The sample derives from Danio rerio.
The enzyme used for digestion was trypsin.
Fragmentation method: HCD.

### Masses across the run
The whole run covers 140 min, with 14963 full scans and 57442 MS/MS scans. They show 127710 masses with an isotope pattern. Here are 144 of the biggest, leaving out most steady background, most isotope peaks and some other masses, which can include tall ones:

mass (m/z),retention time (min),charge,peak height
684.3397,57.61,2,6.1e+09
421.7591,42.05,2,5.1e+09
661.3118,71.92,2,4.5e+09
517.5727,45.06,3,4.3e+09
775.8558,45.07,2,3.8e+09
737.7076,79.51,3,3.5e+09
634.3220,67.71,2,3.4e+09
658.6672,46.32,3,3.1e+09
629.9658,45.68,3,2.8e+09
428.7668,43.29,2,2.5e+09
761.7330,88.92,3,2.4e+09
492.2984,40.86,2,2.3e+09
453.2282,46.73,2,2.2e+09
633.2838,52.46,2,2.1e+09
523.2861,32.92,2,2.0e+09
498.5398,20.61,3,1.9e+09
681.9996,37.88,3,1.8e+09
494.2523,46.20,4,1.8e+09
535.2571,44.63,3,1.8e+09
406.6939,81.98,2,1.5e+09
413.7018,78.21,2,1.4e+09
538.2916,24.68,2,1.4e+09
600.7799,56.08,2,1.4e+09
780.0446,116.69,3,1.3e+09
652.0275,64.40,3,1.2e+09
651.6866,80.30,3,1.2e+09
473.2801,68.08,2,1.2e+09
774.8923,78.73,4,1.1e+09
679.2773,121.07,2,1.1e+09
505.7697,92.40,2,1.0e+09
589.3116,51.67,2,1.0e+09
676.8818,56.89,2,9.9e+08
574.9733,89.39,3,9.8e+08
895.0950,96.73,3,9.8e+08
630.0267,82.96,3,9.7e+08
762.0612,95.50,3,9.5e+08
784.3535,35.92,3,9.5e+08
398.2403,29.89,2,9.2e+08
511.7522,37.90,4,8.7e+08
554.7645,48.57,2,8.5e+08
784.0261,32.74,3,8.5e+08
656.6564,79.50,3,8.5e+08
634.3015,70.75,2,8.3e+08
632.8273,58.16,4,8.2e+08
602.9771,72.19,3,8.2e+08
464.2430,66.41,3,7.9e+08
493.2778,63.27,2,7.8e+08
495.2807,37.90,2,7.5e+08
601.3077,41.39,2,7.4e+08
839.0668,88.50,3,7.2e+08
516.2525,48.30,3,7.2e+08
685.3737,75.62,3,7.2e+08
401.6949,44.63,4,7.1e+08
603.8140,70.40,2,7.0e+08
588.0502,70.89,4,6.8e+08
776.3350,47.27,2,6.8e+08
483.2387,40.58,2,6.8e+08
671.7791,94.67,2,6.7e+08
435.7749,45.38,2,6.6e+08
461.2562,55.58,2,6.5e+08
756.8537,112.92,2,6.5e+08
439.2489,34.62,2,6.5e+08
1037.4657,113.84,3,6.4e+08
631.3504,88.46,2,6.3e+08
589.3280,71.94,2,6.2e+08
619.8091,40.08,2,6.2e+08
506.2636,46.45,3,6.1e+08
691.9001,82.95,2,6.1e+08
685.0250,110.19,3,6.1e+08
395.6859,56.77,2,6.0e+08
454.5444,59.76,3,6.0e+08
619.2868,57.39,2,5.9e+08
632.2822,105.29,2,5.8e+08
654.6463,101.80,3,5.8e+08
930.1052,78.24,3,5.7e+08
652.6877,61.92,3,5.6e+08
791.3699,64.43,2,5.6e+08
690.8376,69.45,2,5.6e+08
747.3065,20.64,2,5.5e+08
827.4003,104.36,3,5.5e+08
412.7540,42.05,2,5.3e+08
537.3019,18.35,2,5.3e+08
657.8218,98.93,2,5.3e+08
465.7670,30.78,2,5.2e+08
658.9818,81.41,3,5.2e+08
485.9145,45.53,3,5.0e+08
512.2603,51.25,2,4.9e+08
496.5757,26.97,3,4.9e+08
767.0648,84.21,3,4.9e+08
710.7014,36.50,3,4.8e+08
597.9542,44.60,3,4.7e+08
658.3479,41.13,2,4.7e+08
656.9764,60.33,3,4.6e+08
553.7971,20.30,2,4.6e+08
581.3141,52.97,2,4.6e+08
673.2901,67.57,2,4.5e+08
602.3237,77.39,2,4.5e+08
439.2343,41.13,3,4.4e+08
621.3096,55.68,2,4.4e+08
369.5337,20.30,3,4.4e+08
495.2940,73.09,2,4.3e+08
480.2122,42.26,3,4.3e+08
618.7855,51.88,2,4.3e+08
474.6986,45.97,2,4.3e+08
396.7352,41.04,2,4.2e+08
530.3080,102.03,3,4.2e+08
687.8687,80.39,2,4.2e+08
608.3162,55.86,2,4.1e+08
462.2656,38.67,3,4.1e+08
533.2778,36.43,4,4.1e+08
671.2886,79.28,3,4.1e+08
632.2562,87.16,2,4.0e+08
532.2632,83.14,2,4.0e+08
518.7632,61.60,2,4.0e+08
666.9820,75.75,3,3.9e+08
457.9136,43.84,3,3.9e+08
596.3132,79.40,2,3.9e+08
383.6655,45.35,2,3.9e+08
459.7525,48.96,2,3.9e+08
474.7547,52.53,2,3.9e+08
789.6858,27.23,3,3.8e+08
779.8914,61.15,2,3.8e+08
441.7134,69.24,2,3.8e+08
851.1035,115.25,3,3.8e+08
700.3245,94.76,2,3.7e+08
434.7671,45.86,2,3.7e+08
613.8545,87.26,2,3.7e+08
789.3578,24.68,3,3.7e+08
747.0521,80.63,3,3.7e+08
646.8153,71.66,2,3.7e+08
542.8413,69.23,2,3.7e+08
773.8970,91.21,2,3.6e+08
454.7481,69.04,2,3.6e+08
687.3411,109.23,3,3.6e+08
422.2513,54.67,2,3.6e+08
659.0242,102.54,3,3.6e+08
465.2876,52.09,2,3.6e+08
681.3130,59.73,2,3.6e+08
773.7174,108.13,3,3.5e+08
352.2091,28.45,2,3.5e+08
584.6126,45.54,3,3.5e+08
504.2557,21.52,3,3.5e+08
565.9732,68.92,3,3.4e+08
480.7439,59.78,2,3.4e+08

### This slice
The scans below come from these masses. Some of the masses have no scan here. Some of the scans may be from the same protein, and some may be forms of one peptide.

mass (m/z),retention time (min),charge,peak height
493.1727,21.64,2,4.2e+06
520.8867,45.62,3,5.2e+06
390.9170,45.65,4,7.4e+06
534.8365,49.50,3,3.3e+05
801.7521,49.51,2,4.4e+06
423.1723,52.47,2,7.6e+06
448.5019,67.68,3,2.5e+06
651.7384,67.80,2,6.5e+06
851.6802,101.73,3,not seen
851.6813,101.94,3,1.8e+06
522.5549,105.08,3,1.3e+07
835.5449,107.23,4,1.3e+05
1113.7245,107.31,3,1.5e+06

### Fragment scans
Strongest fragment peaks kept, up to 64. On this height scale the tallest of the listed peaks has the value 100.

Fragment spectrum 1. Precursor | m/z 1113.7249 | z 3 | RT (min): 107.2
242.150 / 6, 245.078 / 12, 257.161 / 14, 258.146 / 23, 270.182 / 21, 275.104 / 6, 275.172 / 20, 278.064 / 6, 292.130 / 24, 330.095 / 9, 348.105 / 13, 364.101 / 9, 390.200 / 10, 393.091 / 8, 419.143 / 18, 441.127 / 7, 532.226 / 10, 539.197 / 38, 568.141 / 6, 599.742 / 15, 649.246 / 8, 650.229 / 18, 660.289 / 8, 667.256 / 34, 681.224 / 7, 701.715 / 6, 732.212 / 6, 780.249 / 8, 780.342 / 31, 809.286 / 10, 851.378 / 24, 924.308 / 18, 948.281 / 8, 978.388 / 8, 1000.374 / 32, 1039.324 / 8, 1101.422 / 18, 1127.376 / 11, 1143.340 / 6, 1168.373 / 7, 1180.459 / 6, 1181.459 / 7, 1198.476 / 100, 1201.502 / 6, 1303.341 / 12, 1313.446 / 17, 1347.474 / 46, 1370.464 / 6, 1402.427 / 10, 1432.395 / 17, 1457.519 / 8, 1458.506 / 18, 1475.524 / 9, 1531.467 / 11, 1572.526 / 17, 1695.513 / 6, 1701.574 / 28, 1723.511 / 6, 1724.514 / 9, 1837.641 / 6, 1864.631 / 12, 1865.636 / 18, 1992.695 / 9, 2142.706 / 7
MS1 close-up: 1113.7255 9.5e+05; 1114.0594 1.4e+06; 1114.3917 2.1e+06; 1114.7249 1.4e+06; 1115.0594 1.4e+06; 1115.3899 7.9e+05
Possible identities:
1) AVVC[+45.9877]DGYSHC[+45.9877]ADGSDEYQC[+45.9877]PTC[+45.9877]ALQC[+45.9877]DQK (confidence 90%)
Annotated peaks: y10 (1198.48); y11 (1347.47); y4 (539.20); y5 (667.26); y8 (1000.37); y6 (780.34); b16 (1701.57); y7 (851.38); int YQ (292.13); y2-17 (258.15); b3 (270.18); y2 (275.17); y15-17 (1865.64); y9 (1101.42); y5-17 (650.23); int PTC[+45.9877]A (419.14); y12-17 (1458.51); b15 (1572.53); b12 (1313.45); y10^2+ (599.74); y2-18 (257.16); int C[+45.9877]PT (348.11); b17 (1864.63); int DE (245.08); b10 (1127.38); y3 (390.20); int PTC[+45.9877]AL (532.23); b18 (1992.70); y12 (1475.52); int VC[+45.9877]D (364.10); int C[+45.9877]PT-18 (330.10); int QC[+45.9877]D (393.09); b9 (978.39); int PTC[+45.9877]ALQ (660.29); y5-18 (649.25); int YQC[+45.9877] (441.13); y10-17 (1181.46); int QC[+45.9877] (278.06); y10-18 (1180.46); b13 (1370.46); int LQ (242.15)

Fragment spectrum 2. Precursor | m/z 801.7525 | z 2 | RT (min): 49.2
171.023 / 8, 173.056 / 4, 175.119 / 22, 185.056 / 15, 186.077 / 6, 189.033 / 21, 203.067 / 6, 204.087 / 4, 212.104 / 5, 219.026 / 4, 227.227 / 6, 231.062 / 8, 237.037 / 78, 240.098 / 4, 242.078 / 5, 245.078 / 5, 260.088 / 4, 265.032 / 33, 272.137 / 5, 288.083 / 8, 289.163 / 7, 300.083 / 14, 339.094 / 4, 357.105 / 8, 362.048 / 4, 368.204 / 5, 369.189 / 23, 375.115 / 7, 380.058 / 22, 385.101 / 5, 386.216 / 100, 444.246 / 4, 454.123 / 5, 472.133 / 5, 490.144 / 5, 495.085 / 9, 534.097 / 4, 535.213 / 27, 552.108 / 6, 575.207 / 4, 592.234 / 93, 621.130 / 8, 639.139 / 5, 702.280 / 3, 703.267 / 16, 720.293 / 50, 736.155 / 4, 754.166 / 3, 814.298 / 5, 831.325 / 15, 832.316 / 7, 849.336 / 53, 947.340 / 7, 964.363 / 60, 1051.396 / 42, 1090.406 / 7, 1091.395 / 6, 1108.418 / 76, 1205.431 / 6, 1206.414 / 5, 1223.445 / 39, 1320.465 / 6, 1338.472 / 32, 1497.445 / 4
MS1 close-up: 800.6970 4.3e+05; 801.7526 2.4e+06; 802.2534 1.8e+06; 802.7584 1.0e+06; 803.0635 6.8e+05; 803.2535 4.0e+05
Possible identities:
1) DC[+45.9877]DDGSDEQGC[+45.9877]PNR (confidence 90%)
Annotated peaks: y3 (386.22); y5 (592.23); a2 (237.04); y10 (1108.42); y8 (964.36); y7 (849.34); y6 (720.29); y9 (1051.40); y11 (1223.45); b2 (265.03); y12 (1338.47); y4 (535.21); y3-17 (369.19); b3 (380.06); y1 (175.12); y6-17 (703.27); int SD-18 (185.06); y7-18 (831.33); b4 (495.09); int DD (231.06); int DDG (288.08); b6-18 (621.13); y8-17 (947.34); int DDGS (375.12); y10-18 (1090.41); y2 (289.16); y7-17 (832.32); y12-18 (1320.47); y10-17 (1091.40); y11-18 (1205.43); int SD (203.07); b5 (552.11); int DE (245.08); b6 (639.14); int PN (212.10); y2-17 (272.14); int DGS-18 (242.08); y11-17 (1206.41); y3-18 (368.20); y5-17 (575.21); b7-18 (736.16); b3-18 (362.05); int DG (173.06); b5-18 (534.10); int DGS (260.09); b7 (754.17)

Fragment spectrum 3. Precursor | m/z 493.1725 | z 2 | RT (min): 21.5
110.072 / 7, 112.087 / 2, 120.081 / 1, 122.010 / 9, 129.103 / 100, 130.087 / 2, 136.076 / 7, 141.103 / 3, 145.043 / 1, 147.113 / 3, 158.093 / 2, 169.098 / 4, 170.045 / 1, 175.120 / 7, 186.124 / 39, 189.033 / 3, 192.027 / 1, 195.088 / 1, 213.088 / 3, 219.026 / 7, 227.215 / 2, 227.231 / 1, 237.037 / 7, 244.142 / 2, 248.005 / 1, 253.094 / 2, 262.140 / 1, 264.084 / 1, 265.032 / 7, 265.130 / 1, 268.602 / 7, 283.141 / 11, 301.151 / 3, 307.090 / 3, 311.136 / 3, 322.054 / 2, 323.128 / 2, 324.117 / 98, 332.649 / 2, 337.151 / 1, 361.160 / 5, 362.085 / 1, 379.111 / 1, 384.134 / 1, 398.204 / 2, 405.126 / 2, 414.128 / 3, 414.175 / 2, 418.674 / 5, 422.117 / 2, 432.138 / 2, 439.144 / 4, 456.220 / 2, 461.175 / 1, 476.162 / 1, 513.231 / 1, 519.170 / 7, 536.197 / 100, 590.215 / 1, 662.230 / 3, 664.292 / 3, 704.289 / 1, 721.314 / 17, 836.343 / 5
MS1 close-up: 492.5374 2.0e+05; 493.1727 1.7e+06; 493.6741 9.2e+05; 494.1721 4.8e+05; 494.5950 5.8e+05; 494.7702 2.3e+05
Possible identities:
1) C[+45.9877]DGKPDC[+45.9877]R (confidence 90%)
Annotated peaks: y4 (536.20); y2 (324.12); int GK (186.12); y6 (721.31); a1 (122.01); b2 (265.03); y4-17 (519.17); y1 (175.12); y4^2+ (268.60); a2 (237.04); y7^2+ (418.67); y7 (836.34); y6^2+ (361.16); y3 (439.14); y2-17 (307.09); b6 (662.23); y5 (664.29); int PD (213.09); int DGK (301.15); b4-18 (432.14); y5^2+ (332.65); immonium R-17 (112.09); y3-17 (422.12); b3 (322.05); y1-17 (158.09); int DGKP (398.20); y6-17 (704.29); int PDC[+45.9877] (362.09)

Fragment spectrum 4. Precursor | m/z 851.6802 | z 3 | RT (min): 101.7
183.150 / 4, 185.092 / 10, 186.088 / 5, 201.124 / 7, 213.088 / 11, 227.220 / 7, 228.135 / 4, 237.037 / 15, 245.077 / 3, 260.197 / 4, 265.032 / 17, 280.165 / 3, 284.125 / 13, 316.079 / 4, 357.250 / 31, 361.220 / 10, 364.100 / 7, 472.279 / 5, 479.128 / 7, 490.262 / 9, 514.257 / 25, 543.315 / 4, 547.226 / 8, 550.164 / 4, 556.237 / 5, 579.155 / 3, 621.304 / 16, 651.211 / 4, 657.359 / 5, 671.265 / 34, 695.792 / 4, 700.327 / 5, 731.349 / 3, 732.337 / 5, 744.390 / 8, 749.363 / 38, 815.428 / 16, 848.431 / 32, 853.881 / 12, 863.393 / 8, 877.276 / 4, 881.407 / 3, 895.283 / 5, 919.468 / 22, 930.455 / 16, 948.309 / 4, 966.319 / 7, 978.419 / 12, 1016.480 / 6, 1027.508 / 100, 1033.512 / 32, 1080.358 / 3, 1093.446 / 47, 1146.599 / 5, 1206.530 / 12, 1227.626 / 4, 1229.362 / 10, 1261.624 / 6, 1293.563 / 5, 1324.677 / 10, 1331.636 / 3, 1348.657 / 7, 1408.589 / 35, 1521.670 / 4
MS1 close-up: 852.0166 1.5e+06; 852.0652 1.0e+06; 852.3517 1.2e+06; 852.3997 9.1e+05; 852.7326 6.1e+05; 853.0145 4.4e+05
Possible identities:
1) DC[+45.9877]VDATDEANC[+45.9877]PSIPDASNADPLK (confidence 90%)
Annotated peaks: y10 (1027.51); y3 (357.25); y10^2+ (514.26); b2 (265.03); y9 (930.46); y8 (815.43); a2 (237.04); int PDA (284.13); int PD (213.09); y13 (1324.68); b11 (1229.36); int PS (185.09); y7 (744.39); b3 (364.10); b9 (966.32); b4 (479.13); int SI (201.12); b8 (895.28); y6 (657.36); int AN (186.09); y4 (472.28); int PDASNA (556.24); b5 (550.16); b8-18 (877.28); b6 (651.21); y5 (543.32); y12 (1227.63); b9-18 (948.31); y2 (260.20); int DE (245.08); b10 (1080.36)
Probable co-eluting peptide: DALRDEYDDLSDLNAVQMESVR, charge 3, m/z 852.06; its peaks: y3 (361.22); y4 (490.26); y5 (621.30); b6 (700.33); y6 (749.36); y7 (848.43); b7 (863.39); y8 (919.47); b8 (978.42); y9 (1033.51); b9 (1093.45); y10 (1146.60); b10 (1206.53); y11 (1261.62); b11 (1293.56); y12 (1348.66); b12 (1408.59); b13 (1521.67)

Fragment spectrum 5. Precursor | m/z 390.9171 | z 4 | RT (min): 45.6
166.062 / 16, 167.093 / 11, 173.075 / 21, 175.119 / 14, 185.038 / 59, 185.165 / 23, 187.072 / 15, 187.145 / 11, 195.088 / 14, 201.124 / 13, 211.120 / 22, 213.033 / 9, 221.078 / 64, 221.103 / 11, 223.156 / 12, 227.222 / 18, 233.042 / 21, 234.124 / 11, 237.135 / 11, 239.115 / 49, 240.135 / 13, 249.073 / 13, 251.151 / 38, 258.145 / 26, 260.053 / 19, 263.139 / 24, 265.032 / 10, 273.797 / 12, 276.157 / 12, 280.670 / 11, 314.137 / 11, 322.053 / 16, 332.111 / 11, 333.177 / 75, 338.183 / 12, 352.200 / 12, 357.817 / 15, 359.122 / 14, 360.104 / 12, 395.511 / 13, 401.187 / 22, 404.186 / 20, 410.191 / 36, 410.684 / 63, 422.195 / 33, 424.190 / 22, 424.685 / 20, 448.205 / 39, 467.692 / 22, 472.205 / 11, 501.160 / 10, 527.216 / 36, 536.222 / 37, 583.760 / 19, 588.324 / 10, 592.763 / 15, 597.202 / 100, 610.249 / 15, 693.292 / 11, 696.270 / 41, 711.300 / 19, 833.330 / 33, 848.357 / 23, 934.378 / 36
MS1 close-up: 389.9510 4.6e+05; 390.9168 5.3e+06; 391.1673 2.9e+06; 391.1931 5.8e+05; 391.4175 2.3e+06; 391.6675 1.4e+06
Possible identities:
1) QC[+45.9877]VLHTHVC[+45.9877]DGEK (confidence 90%)
Annotated peaks: y5 (597.20); y3 (333.18); int C[+45.9877]V-28 (221.08); int HT (239.12); y6 (696.27); y4 (448.21); int LH (251.15); y9^2+ (536.22); y8 (934.38); y9-18^2+ (527.22); y7 (833.33); y2-18 (258.15); b7-17 (848.36); y8^2+ (467.69); b7-18^2+ (424.19); int HT-28 (211.12); b7-17^2+ (424.69); b6-17 (711.30); y10-18^2+ (583.76); b2-18 (260.05); int C[+45.9877]DG (322.05); b5-17 (610.25); y9^3+ (357.82); int GE (187.07); y10^2+ (592.76); b3-18 (359.12); int C[+45.9877]V (249.07); y10^3+ (395.51); int LHT (352.20); int LH-28 (223.16); int THV (338.18); b3-17 (360.10); y2 (276.16); y3^2+ (167.09); b4-18 (472.21); int HT-18 (221.10); int HV (237.14); int C[+45.9877]D (265.03); int HVC[+45.9877]D (501.16)

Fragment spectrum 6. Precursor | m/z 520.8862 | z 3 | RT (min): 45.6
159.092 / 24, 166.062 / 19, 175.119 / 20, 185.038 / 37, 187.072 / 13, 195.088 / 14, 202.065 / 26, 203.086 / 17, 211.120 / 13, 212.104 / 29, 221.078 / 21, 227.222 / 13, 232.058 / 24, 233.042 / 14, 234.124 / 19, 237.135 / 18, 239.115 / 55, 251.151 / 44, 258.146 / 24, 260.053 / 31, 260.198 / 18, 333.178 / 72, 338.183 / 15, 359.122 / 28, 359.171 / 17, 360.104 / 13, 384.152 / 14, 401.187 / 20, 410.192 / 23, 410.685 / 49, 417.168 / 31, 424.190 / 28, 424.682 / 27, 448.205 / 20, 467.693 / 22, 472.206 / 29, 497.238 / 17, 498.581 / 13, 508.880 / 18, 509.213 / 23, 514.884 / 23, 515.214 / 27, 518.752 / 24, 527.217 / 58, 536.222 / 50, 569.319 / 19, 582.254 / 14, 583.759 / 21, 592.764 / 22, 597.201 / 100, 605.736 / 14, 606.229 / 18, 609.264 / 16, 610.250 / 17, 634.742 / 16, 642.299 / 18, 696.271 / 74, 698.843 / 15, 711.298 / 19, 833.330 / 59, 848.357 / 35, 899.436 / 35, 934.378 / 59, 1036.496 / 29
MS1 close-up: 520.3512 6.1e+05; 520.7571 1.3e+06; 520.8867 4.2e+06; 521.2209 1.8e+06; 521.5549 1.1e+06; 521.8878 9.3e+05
Same neutral mass as scan 5, in a different charge state and at about the same time. The peaks in common include that scan's y4, y5, y6, y7, y8, y8^2+, y9^2+ and y10^2+.
Possible identities:
1) QC[+45.9877]VLHTHVC[+45.9877]DGEK (confidence 90%)
Annotated peaks: y5 (597.20); y6 (696.27); y3 (333.18); y8 (934.38); y7 (833.33); y9-18^2+ (527.22); int HT (239.12); y9^2+ (536.22); int LH (251.15); b7-17 (848.36); b2-18 (260.05); y7^2+ (417.17); b4-18 (472.21); b3-18 (359.12); b7-18^2+ (424.19); parent-17^3+ (515.21); b7-17^2+ (424.68); y2-18 (258.15); parent-18^3+ (514.88); y8^2+ (467.69); y10^2+ (592.76); y10-18^2+ (583.76); y4 (448.21); b6-17 (711.30); b10-17^2+ (606.23); y11^2+ (642.30); int HV (237.14); b5-17 (610.25); b11-17^2+ (634.74); b5-18 (609.26); int THV (338.18); b10-18^2+ (605.74); int GE (187.07); int HT-28 (211.12); b3-17 (360.10)

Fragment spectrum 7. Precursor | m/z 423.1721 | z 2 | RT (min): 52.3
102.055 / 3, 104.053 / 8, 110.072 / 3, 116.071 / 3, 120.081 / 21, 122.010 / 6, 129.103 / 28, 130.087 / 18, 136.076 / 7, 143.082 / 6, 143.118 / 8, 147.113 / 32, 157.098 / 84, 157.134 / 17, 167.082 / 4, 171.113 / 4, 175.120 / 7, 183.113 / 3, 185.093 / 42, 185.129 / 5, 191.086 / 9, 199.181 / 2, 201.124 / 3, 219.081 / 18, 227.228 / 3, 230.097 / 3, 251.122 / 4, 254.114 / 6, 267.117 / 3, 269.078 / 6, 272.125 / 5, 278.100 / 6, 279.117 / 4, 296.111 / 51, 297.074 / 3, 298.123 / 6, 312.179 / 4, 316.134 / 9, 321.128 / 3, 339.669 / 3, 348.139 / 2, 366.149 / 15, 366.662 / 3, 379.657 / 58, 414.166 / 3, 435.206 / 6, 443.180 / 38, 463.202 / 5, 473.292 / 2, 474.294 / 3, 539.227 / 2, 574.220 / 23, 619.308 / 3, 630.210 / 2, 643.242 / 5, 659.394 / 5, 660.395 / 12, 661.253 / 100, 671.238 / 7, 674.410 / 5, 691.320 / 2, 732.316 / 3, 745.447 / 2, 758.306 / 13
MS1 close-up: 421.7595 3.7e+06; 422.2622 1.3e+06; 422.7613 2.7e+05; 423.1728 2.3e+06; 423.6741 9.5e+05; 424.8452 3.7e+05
Possible identities:
1) SPSMFC[+45.9877]K (confidence 90%)
Annotated peaks: y5 (661.25); a2 (157.10); y6^2+ (379.66); y2 (296.11); b2 (185.09); y3 (443.18); y1 (147.11); y1-18 (129.10); y4 (574.22); immonium F (120.08); y1-17 (130.09); int SM (219.08); int SMF (366.15); y6 (758.31); int PSM (316.13); int SM-28 (191.09); immonium M (104.05); int FC[+45.9877]-28 (269.08); y2-18 (278.10); int PSM-18 (298.12); b3-18 (254.11); int PSMF (463.20); b3 (272.13); y5-18 (643.24); int MF (279.12); int MF-28 (251.12); b2-18 (167.08); int FC[+45.9877] (297.07); parent-18^2+ (414.17); int SMF-18 (348.14)

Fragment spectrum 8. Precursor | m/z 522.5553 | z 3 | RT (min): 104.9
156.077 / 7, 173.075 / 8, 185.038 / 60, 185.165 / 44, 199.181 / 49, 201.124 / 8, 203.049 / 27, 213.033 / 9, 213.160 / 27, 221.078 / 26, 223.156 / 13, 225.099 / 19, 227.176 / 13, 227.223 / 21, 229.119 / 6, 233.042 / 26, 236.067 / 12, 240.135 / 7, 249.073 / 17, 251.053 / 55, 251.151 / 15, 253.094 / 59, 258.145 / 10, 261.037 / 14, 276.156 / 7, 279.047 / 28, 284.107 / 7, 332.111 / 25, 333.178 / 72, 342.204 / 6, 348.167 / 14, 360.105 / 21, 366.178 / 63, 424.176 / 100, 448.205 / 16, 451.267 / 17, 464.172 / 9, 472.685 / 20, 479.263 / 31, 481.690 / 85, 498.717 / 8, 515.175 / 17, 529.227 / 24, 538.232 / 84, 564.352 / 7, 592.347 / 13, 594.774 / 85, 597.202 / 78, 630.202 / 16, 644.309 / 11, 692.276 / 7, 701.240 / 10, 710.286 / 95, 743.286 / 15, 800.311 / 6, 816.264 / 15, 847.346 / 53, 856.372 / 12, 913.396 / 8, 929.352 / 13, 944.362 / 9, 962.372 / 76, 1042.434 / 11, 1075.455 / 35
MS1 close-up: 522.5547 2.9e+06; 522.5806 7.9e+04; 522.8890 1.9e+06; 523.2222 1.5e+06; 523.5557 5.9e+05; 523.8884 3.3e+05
Possible identities:
1) EC[+45.9877]VLLDHLC[+45.9877]DGEK (confidence 90%)
Annotated peaks: y7^2+ (424.18); y6 (710.29); y10^2+ (594.77); y8^2+ (481.69); y9^2+ (538.23); y5 (597.20); y8 (962.37); y3 (333.18); int LDH (366.18); int DH (253.09); a2 (251.05); y7 (847.35); int LL-28 (199.18); int VL-28 (185.17); y9 (1075.46); int LLDH (479.26); b2 (279.05); int VL (213.16); int C[+45.9877]V-28 (221.08); y9-18^2+ (529.23); b3-18 (360.11); y8-18^2+ (472.69); int DH-28 (225.10); int DHLC[+45.9877] (515.18); int C[+45.9877]V (249.07); y4 (448.21); int HL (251.15); b2-18 (261.04); int HL-28 (223.16); int LL (227.18); b7 (856.37); y11^2+ (644.31); y2-18 (258.15); y8-18 (944.36); int LD-28 (201.12); y2 (276.16); y6-18 (692.28); int LLD (342.20); int LD (229.12)

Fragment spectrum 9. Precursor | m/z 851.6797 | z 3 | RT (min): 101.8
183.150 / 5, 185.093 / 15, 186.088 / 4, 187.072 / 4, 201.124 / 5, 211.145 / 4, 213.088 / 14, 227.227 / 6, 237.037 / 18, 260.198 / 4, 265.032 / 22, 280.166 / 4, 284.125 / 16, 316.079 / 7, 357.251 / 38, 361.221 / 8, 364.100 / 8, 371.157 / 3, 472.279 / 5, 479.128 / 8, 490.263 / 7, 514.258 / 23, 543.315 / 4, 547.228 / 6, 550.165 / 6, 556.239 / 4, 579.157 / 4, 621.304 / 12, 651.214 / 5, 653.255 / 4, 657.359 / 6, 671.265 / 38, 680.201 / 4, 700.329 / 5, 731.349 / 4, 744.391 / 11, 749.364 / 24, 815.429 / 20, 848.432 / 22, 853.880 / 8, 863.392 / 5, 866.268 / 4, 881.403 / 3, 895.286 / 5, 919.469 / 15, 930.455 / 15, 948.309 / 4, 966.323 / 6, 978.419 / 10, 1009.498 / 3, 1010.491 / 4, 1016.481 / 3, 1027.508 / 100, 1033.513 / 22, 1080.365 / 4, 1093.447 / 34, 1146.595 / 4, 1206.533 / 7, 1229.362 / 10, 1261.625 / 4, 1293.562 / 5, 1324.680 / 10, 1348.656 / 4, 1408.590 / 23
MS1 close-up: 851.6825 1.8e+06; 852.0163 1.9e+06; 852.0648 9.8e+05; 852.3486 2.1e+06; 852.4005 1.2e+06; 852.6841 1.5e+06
Same precursor as scan 4 and at about the same time. Shared peaks include scan 4's y5, y6, y7, y8, y9, y10, y10^2+ and y13.
Possible identities:
1) DC[+45.9877]VDATDEANC[+45.9877]PSIPDASNADPLK (confidence 90%)
Annotated peaks: y10 (1027.51); y3 (357.25); y10^2+ (514.26); b2 (265.03); y8 (815.43); a2 (237.04); int PDA (284.13); int PS (185.09); y9 (930.46); int PD (213.09); y7 (744.39); b11 (1229.36); y13 (1324.68); b4 (479.13); b3 (364.10); b9 (966.32); b5 (550.17); y6 (657.36); y4 (472.28); int IP-28 (183.15); b8 (895.29); int SI (201.12); b6 (651.21); b10 (1080.37); y5 (543.32); y10-17 (1010.49); int PDASNA (556.24); b9-18 (948.31); int AN (186.09); y2 (260.20); int IP (211.15); int PDAS (371.16); y10-18 (1009.50)
Probable co-eluting peptide: DALRDEYDDLSDLNAVQMESVR, charge 3, m/z 852.06; its peaks: b2 (187.07); y3 (361.22); y4 (490.26); y5 (621.30); b6 (700.33); y6 (749.36); y7 (848.43); b7 (863.39); y8 (919.47); b8 (978.42); y9 (1033.51); b9 (1093.45); y10 (1146.60); b10 (1206.53); y11 (1261.63); b11 (1293.56); y12 (1348.66); b12 (1408.59)

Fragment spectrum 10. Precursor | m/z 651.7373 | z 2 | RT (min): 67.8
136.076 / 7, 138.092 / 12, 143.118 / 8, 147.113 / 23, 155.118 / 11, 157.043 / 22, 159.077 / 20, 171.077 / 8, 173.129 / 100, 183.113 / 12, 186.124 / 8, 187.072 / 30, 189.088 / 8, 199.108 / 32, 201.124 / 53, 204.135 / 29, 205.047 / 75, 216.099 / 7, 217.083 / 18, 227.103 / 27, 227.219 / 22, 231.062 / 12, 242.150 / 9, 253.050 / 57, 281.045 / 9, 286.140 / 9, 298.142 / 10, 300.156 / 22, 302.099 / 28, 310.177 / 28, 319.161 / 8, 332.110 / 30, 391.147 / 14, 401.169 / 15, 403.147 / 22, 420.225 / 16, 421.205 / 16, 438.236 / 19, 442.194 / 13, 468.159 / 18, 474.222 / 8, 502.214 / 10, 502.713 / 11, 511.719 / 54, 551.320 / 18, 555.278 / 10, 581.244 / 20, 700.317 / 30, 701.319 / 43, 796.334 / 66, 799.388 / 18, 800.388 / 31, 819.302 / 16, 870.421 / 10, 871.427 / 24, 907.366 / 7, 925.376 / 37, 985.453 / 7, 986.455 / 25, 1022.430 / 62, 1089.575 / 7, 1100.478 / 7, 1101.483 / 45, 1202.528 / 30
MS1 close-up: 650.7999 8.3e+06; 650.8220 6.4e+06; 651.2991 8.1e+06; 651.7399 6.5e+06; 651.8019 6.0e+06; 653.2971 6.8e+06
Possible identities:
1) C[+45.9877]MPESQLC[+45.9877]DGK (confidence 90%)
Annotated peaks: y7 (796.33); y9 (1022.43); a2 (253.05); y9^2+ (511.72); y8 (925.38); y2 (204.14); y1 (147.11); y5 (581.24); y4 (468.16); int QLC[+45.9877] (391.15); int PESQ (442.19); y9-18^2+ (502.71); int PESQL (555.28); b2 (281.05); y2-18 (186.12); y3 (319.16); y8-18 (907.37)

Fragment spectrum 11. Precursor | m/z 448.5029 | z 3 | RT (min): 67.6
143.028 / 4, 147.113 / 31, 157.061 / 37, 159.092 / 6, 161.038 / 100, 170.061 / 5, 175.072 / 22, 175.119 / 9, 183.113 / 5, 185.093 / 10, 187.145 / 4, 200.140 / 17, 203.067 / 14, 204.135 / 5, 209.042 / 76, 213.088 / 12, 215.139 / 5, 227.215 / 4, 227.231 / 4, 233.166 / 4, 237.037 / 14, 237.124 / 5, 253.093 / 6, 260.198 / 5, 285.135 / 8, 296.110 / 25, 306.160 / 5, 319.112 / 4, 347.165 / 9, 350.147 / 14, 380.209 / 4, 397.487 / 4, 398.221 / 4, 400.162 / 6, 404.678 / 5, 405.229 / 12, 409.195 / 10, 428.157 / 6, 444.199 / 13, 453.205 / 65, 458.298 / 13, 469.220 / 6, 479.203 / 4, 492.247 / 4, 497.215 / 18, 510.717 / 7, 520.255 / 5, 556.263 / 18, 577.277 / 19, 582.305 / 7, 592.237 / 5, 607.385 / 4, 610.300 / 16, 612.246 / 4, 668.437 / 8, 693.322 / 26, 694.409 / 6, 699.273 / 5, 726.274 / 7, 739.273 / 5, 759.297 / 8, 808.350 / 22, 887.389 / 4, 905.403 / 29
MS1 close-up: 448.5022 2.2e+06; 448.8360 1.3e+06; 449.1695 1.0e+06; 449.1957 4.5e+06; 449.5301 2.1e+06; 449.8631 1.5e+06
Possible identities:
1) SC[+45.9877]SDPDHFLC[+45.9877]K (confidence 90%)
Annotated peaks: a2 (209.04); y7^2+ (453.21); y1 (147.11); y7 (905.40); y5 (693.32); y2 (296.11); y6 (808.35); int SD-28 (175.07); y4 (556.26); int PDHF (497.22); int PDHFL (610.30); int PDH (350.15); b2 (237.04); int SD (203.07); y7-18^2+ (444.20); int DP (213.09); y3 (409.20); int DP-28 (185.09); y5^2+ (347.17); int PDHFLC[+45.9877] (759.30); int HF (285.14); y8^2+ (510.72); int DHF (400.16); int DH (253.09); y6^2+ (404.68); int HFL (398.22); y7-18 (887.39)

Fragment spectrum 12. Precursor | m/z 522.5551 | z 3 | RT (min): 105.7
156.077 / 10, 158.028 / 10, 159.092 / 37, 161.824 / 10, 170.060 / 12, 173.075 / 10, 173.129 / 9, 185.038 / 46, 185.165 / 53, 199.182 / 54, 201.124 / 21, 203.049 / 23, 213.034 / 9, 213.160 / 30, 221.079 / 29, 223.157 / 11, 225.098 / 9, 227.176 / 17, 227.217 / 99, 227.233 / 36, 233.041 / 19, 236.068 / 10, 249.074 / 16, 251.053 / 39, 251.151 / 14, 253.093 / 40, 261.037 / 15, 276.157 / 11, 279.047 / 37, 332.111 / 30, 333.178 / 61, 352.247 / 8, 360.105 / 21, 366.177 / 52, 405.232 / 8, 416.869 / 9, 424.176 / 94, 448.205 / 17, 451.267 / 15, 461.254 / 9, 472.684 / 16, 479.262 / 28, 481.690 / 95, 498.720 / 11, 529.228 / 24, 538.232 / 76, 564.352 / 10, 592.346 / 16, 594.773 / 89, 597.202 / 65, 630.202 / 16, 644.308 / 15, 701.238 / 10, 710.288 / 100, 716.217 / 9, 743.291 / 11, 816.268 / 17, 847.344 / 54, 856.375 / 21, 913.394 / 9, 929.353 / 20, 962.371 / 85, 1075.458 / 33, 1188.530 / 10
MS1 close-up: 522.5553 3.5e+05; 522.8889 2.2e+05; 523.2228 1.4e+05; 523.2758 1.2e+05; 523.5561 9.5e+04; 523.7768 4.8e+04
Same precursor as scan 8. Shared peaks include that scan's y7, y7^2+, y8, y8^2+, y9, y9^2+, y10^2+ and y11^2+.
Possible identities:
1) EC[+45.9877]VLLDHLC[+45.9877]DGEK (confidence 90%)
Annotated peaks: y6 (710.29); y8^2+ (481.69); y7^2+ (424.18); y10^2+ (594.77); y8 (962.37); y9^2+ (538.23); y5 (597.20); y3 (333.18); int LL-28 (199.18); y7 (847.34); int VL-28 (185.17); int LDH (366.18); int DH (253.09); a2 (251.05); b2 (279.05); y9 (1075.46); int VL (213.16); int C[+45.9877]V-28 (221.08); int LLDH (479.26); y9-18^2+ (529.23); b3-18 (360.11); b7 (856.38); int LL (227.18); y4 (448.21); int C[+45.9877]V (249.07); y8-18^2+ (472.68); b2-18 (261.04); y11^2+ (644.31); int HL (251.15); y2 (276.16); int HL-28 (223.16); y10 (1188.53); int DH-28 (225.10)

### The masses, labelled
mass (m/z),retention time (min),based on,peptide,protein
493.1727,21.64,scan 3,C[+45.9877]DGKPDC[+45.9877]R,si:dkey-88l16.3
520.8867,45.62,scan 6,QC[+45.9877]VLHTHVC[+45.9877]DGEK,si:dkey-88l16.3
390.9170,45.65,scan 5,QC[+45.9877]VLHTHVC[+45.9877]DGEK,si:dkey-88l16.3
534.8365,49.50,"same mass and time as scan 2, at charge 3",DC[+45.9877]DDGSDEQGC[+45.9877]PNR,si:dkey-88l16.3
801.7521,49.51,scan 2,DC[+45.9877]DDGSDEQGC[+45.9877]PNR,si:dkey-88l16.3
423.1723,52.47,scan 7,SPSMFC[+45.9877]K,si:dkey-88l16.3
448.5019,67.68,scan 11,SC[+45.9877]SDPDHFLC[+45.9877]K,si:dkey-88l16.3
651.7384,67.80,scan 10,C[+45.9877]MPESQLC[+45.9877]DGK,si:dkey-88l16.3
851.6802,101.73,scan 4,DC[+45.9877]VDATDEANC[+45.9877]PSIPDASNADPLK,si:dkey-88l16.3
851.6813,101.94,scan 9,DC[+45.9877]VDATDEANC[+45.9877]PSIPDASNADPLK,si:dkey-88l16.3
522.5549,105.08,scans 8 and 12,EC[+45.9877]VLLDHLC[+45.9877]DGEK,si:dkey-88l16.3
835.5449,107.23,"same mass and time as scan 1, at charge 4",AVVC[+45.9877]DGYSHC[+45.9877]ADGSDEYQC[+45.9877]PTC[+45.9877]ALQC[+45.9877]DQK,si:dkey-88l16.3
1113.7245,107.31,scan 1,AVVC[+45.9877]DGYSHC[+45.9877]ADGSDEYQC[+45.9877]PTC[+45.9877]ALQC[+45.9877]DQK,si:dkey-88l16.3

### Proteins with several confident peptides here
- Scans 1, 2, 3, 4, 5, 6, 7, 8, 9, 10, 11 and 12: 9 peptides of Uncharacterized protein si:dkey-88l16.3 isoform X1 (si:dkey-88l16.3, A0AC58GLH5). These scans cover residues 2472-2498, 2563-2586, 2592-2598, 2603-2613, 2628-2638, 2647-2675, 2685-2692 and 2727-2739 of its 3896 residues.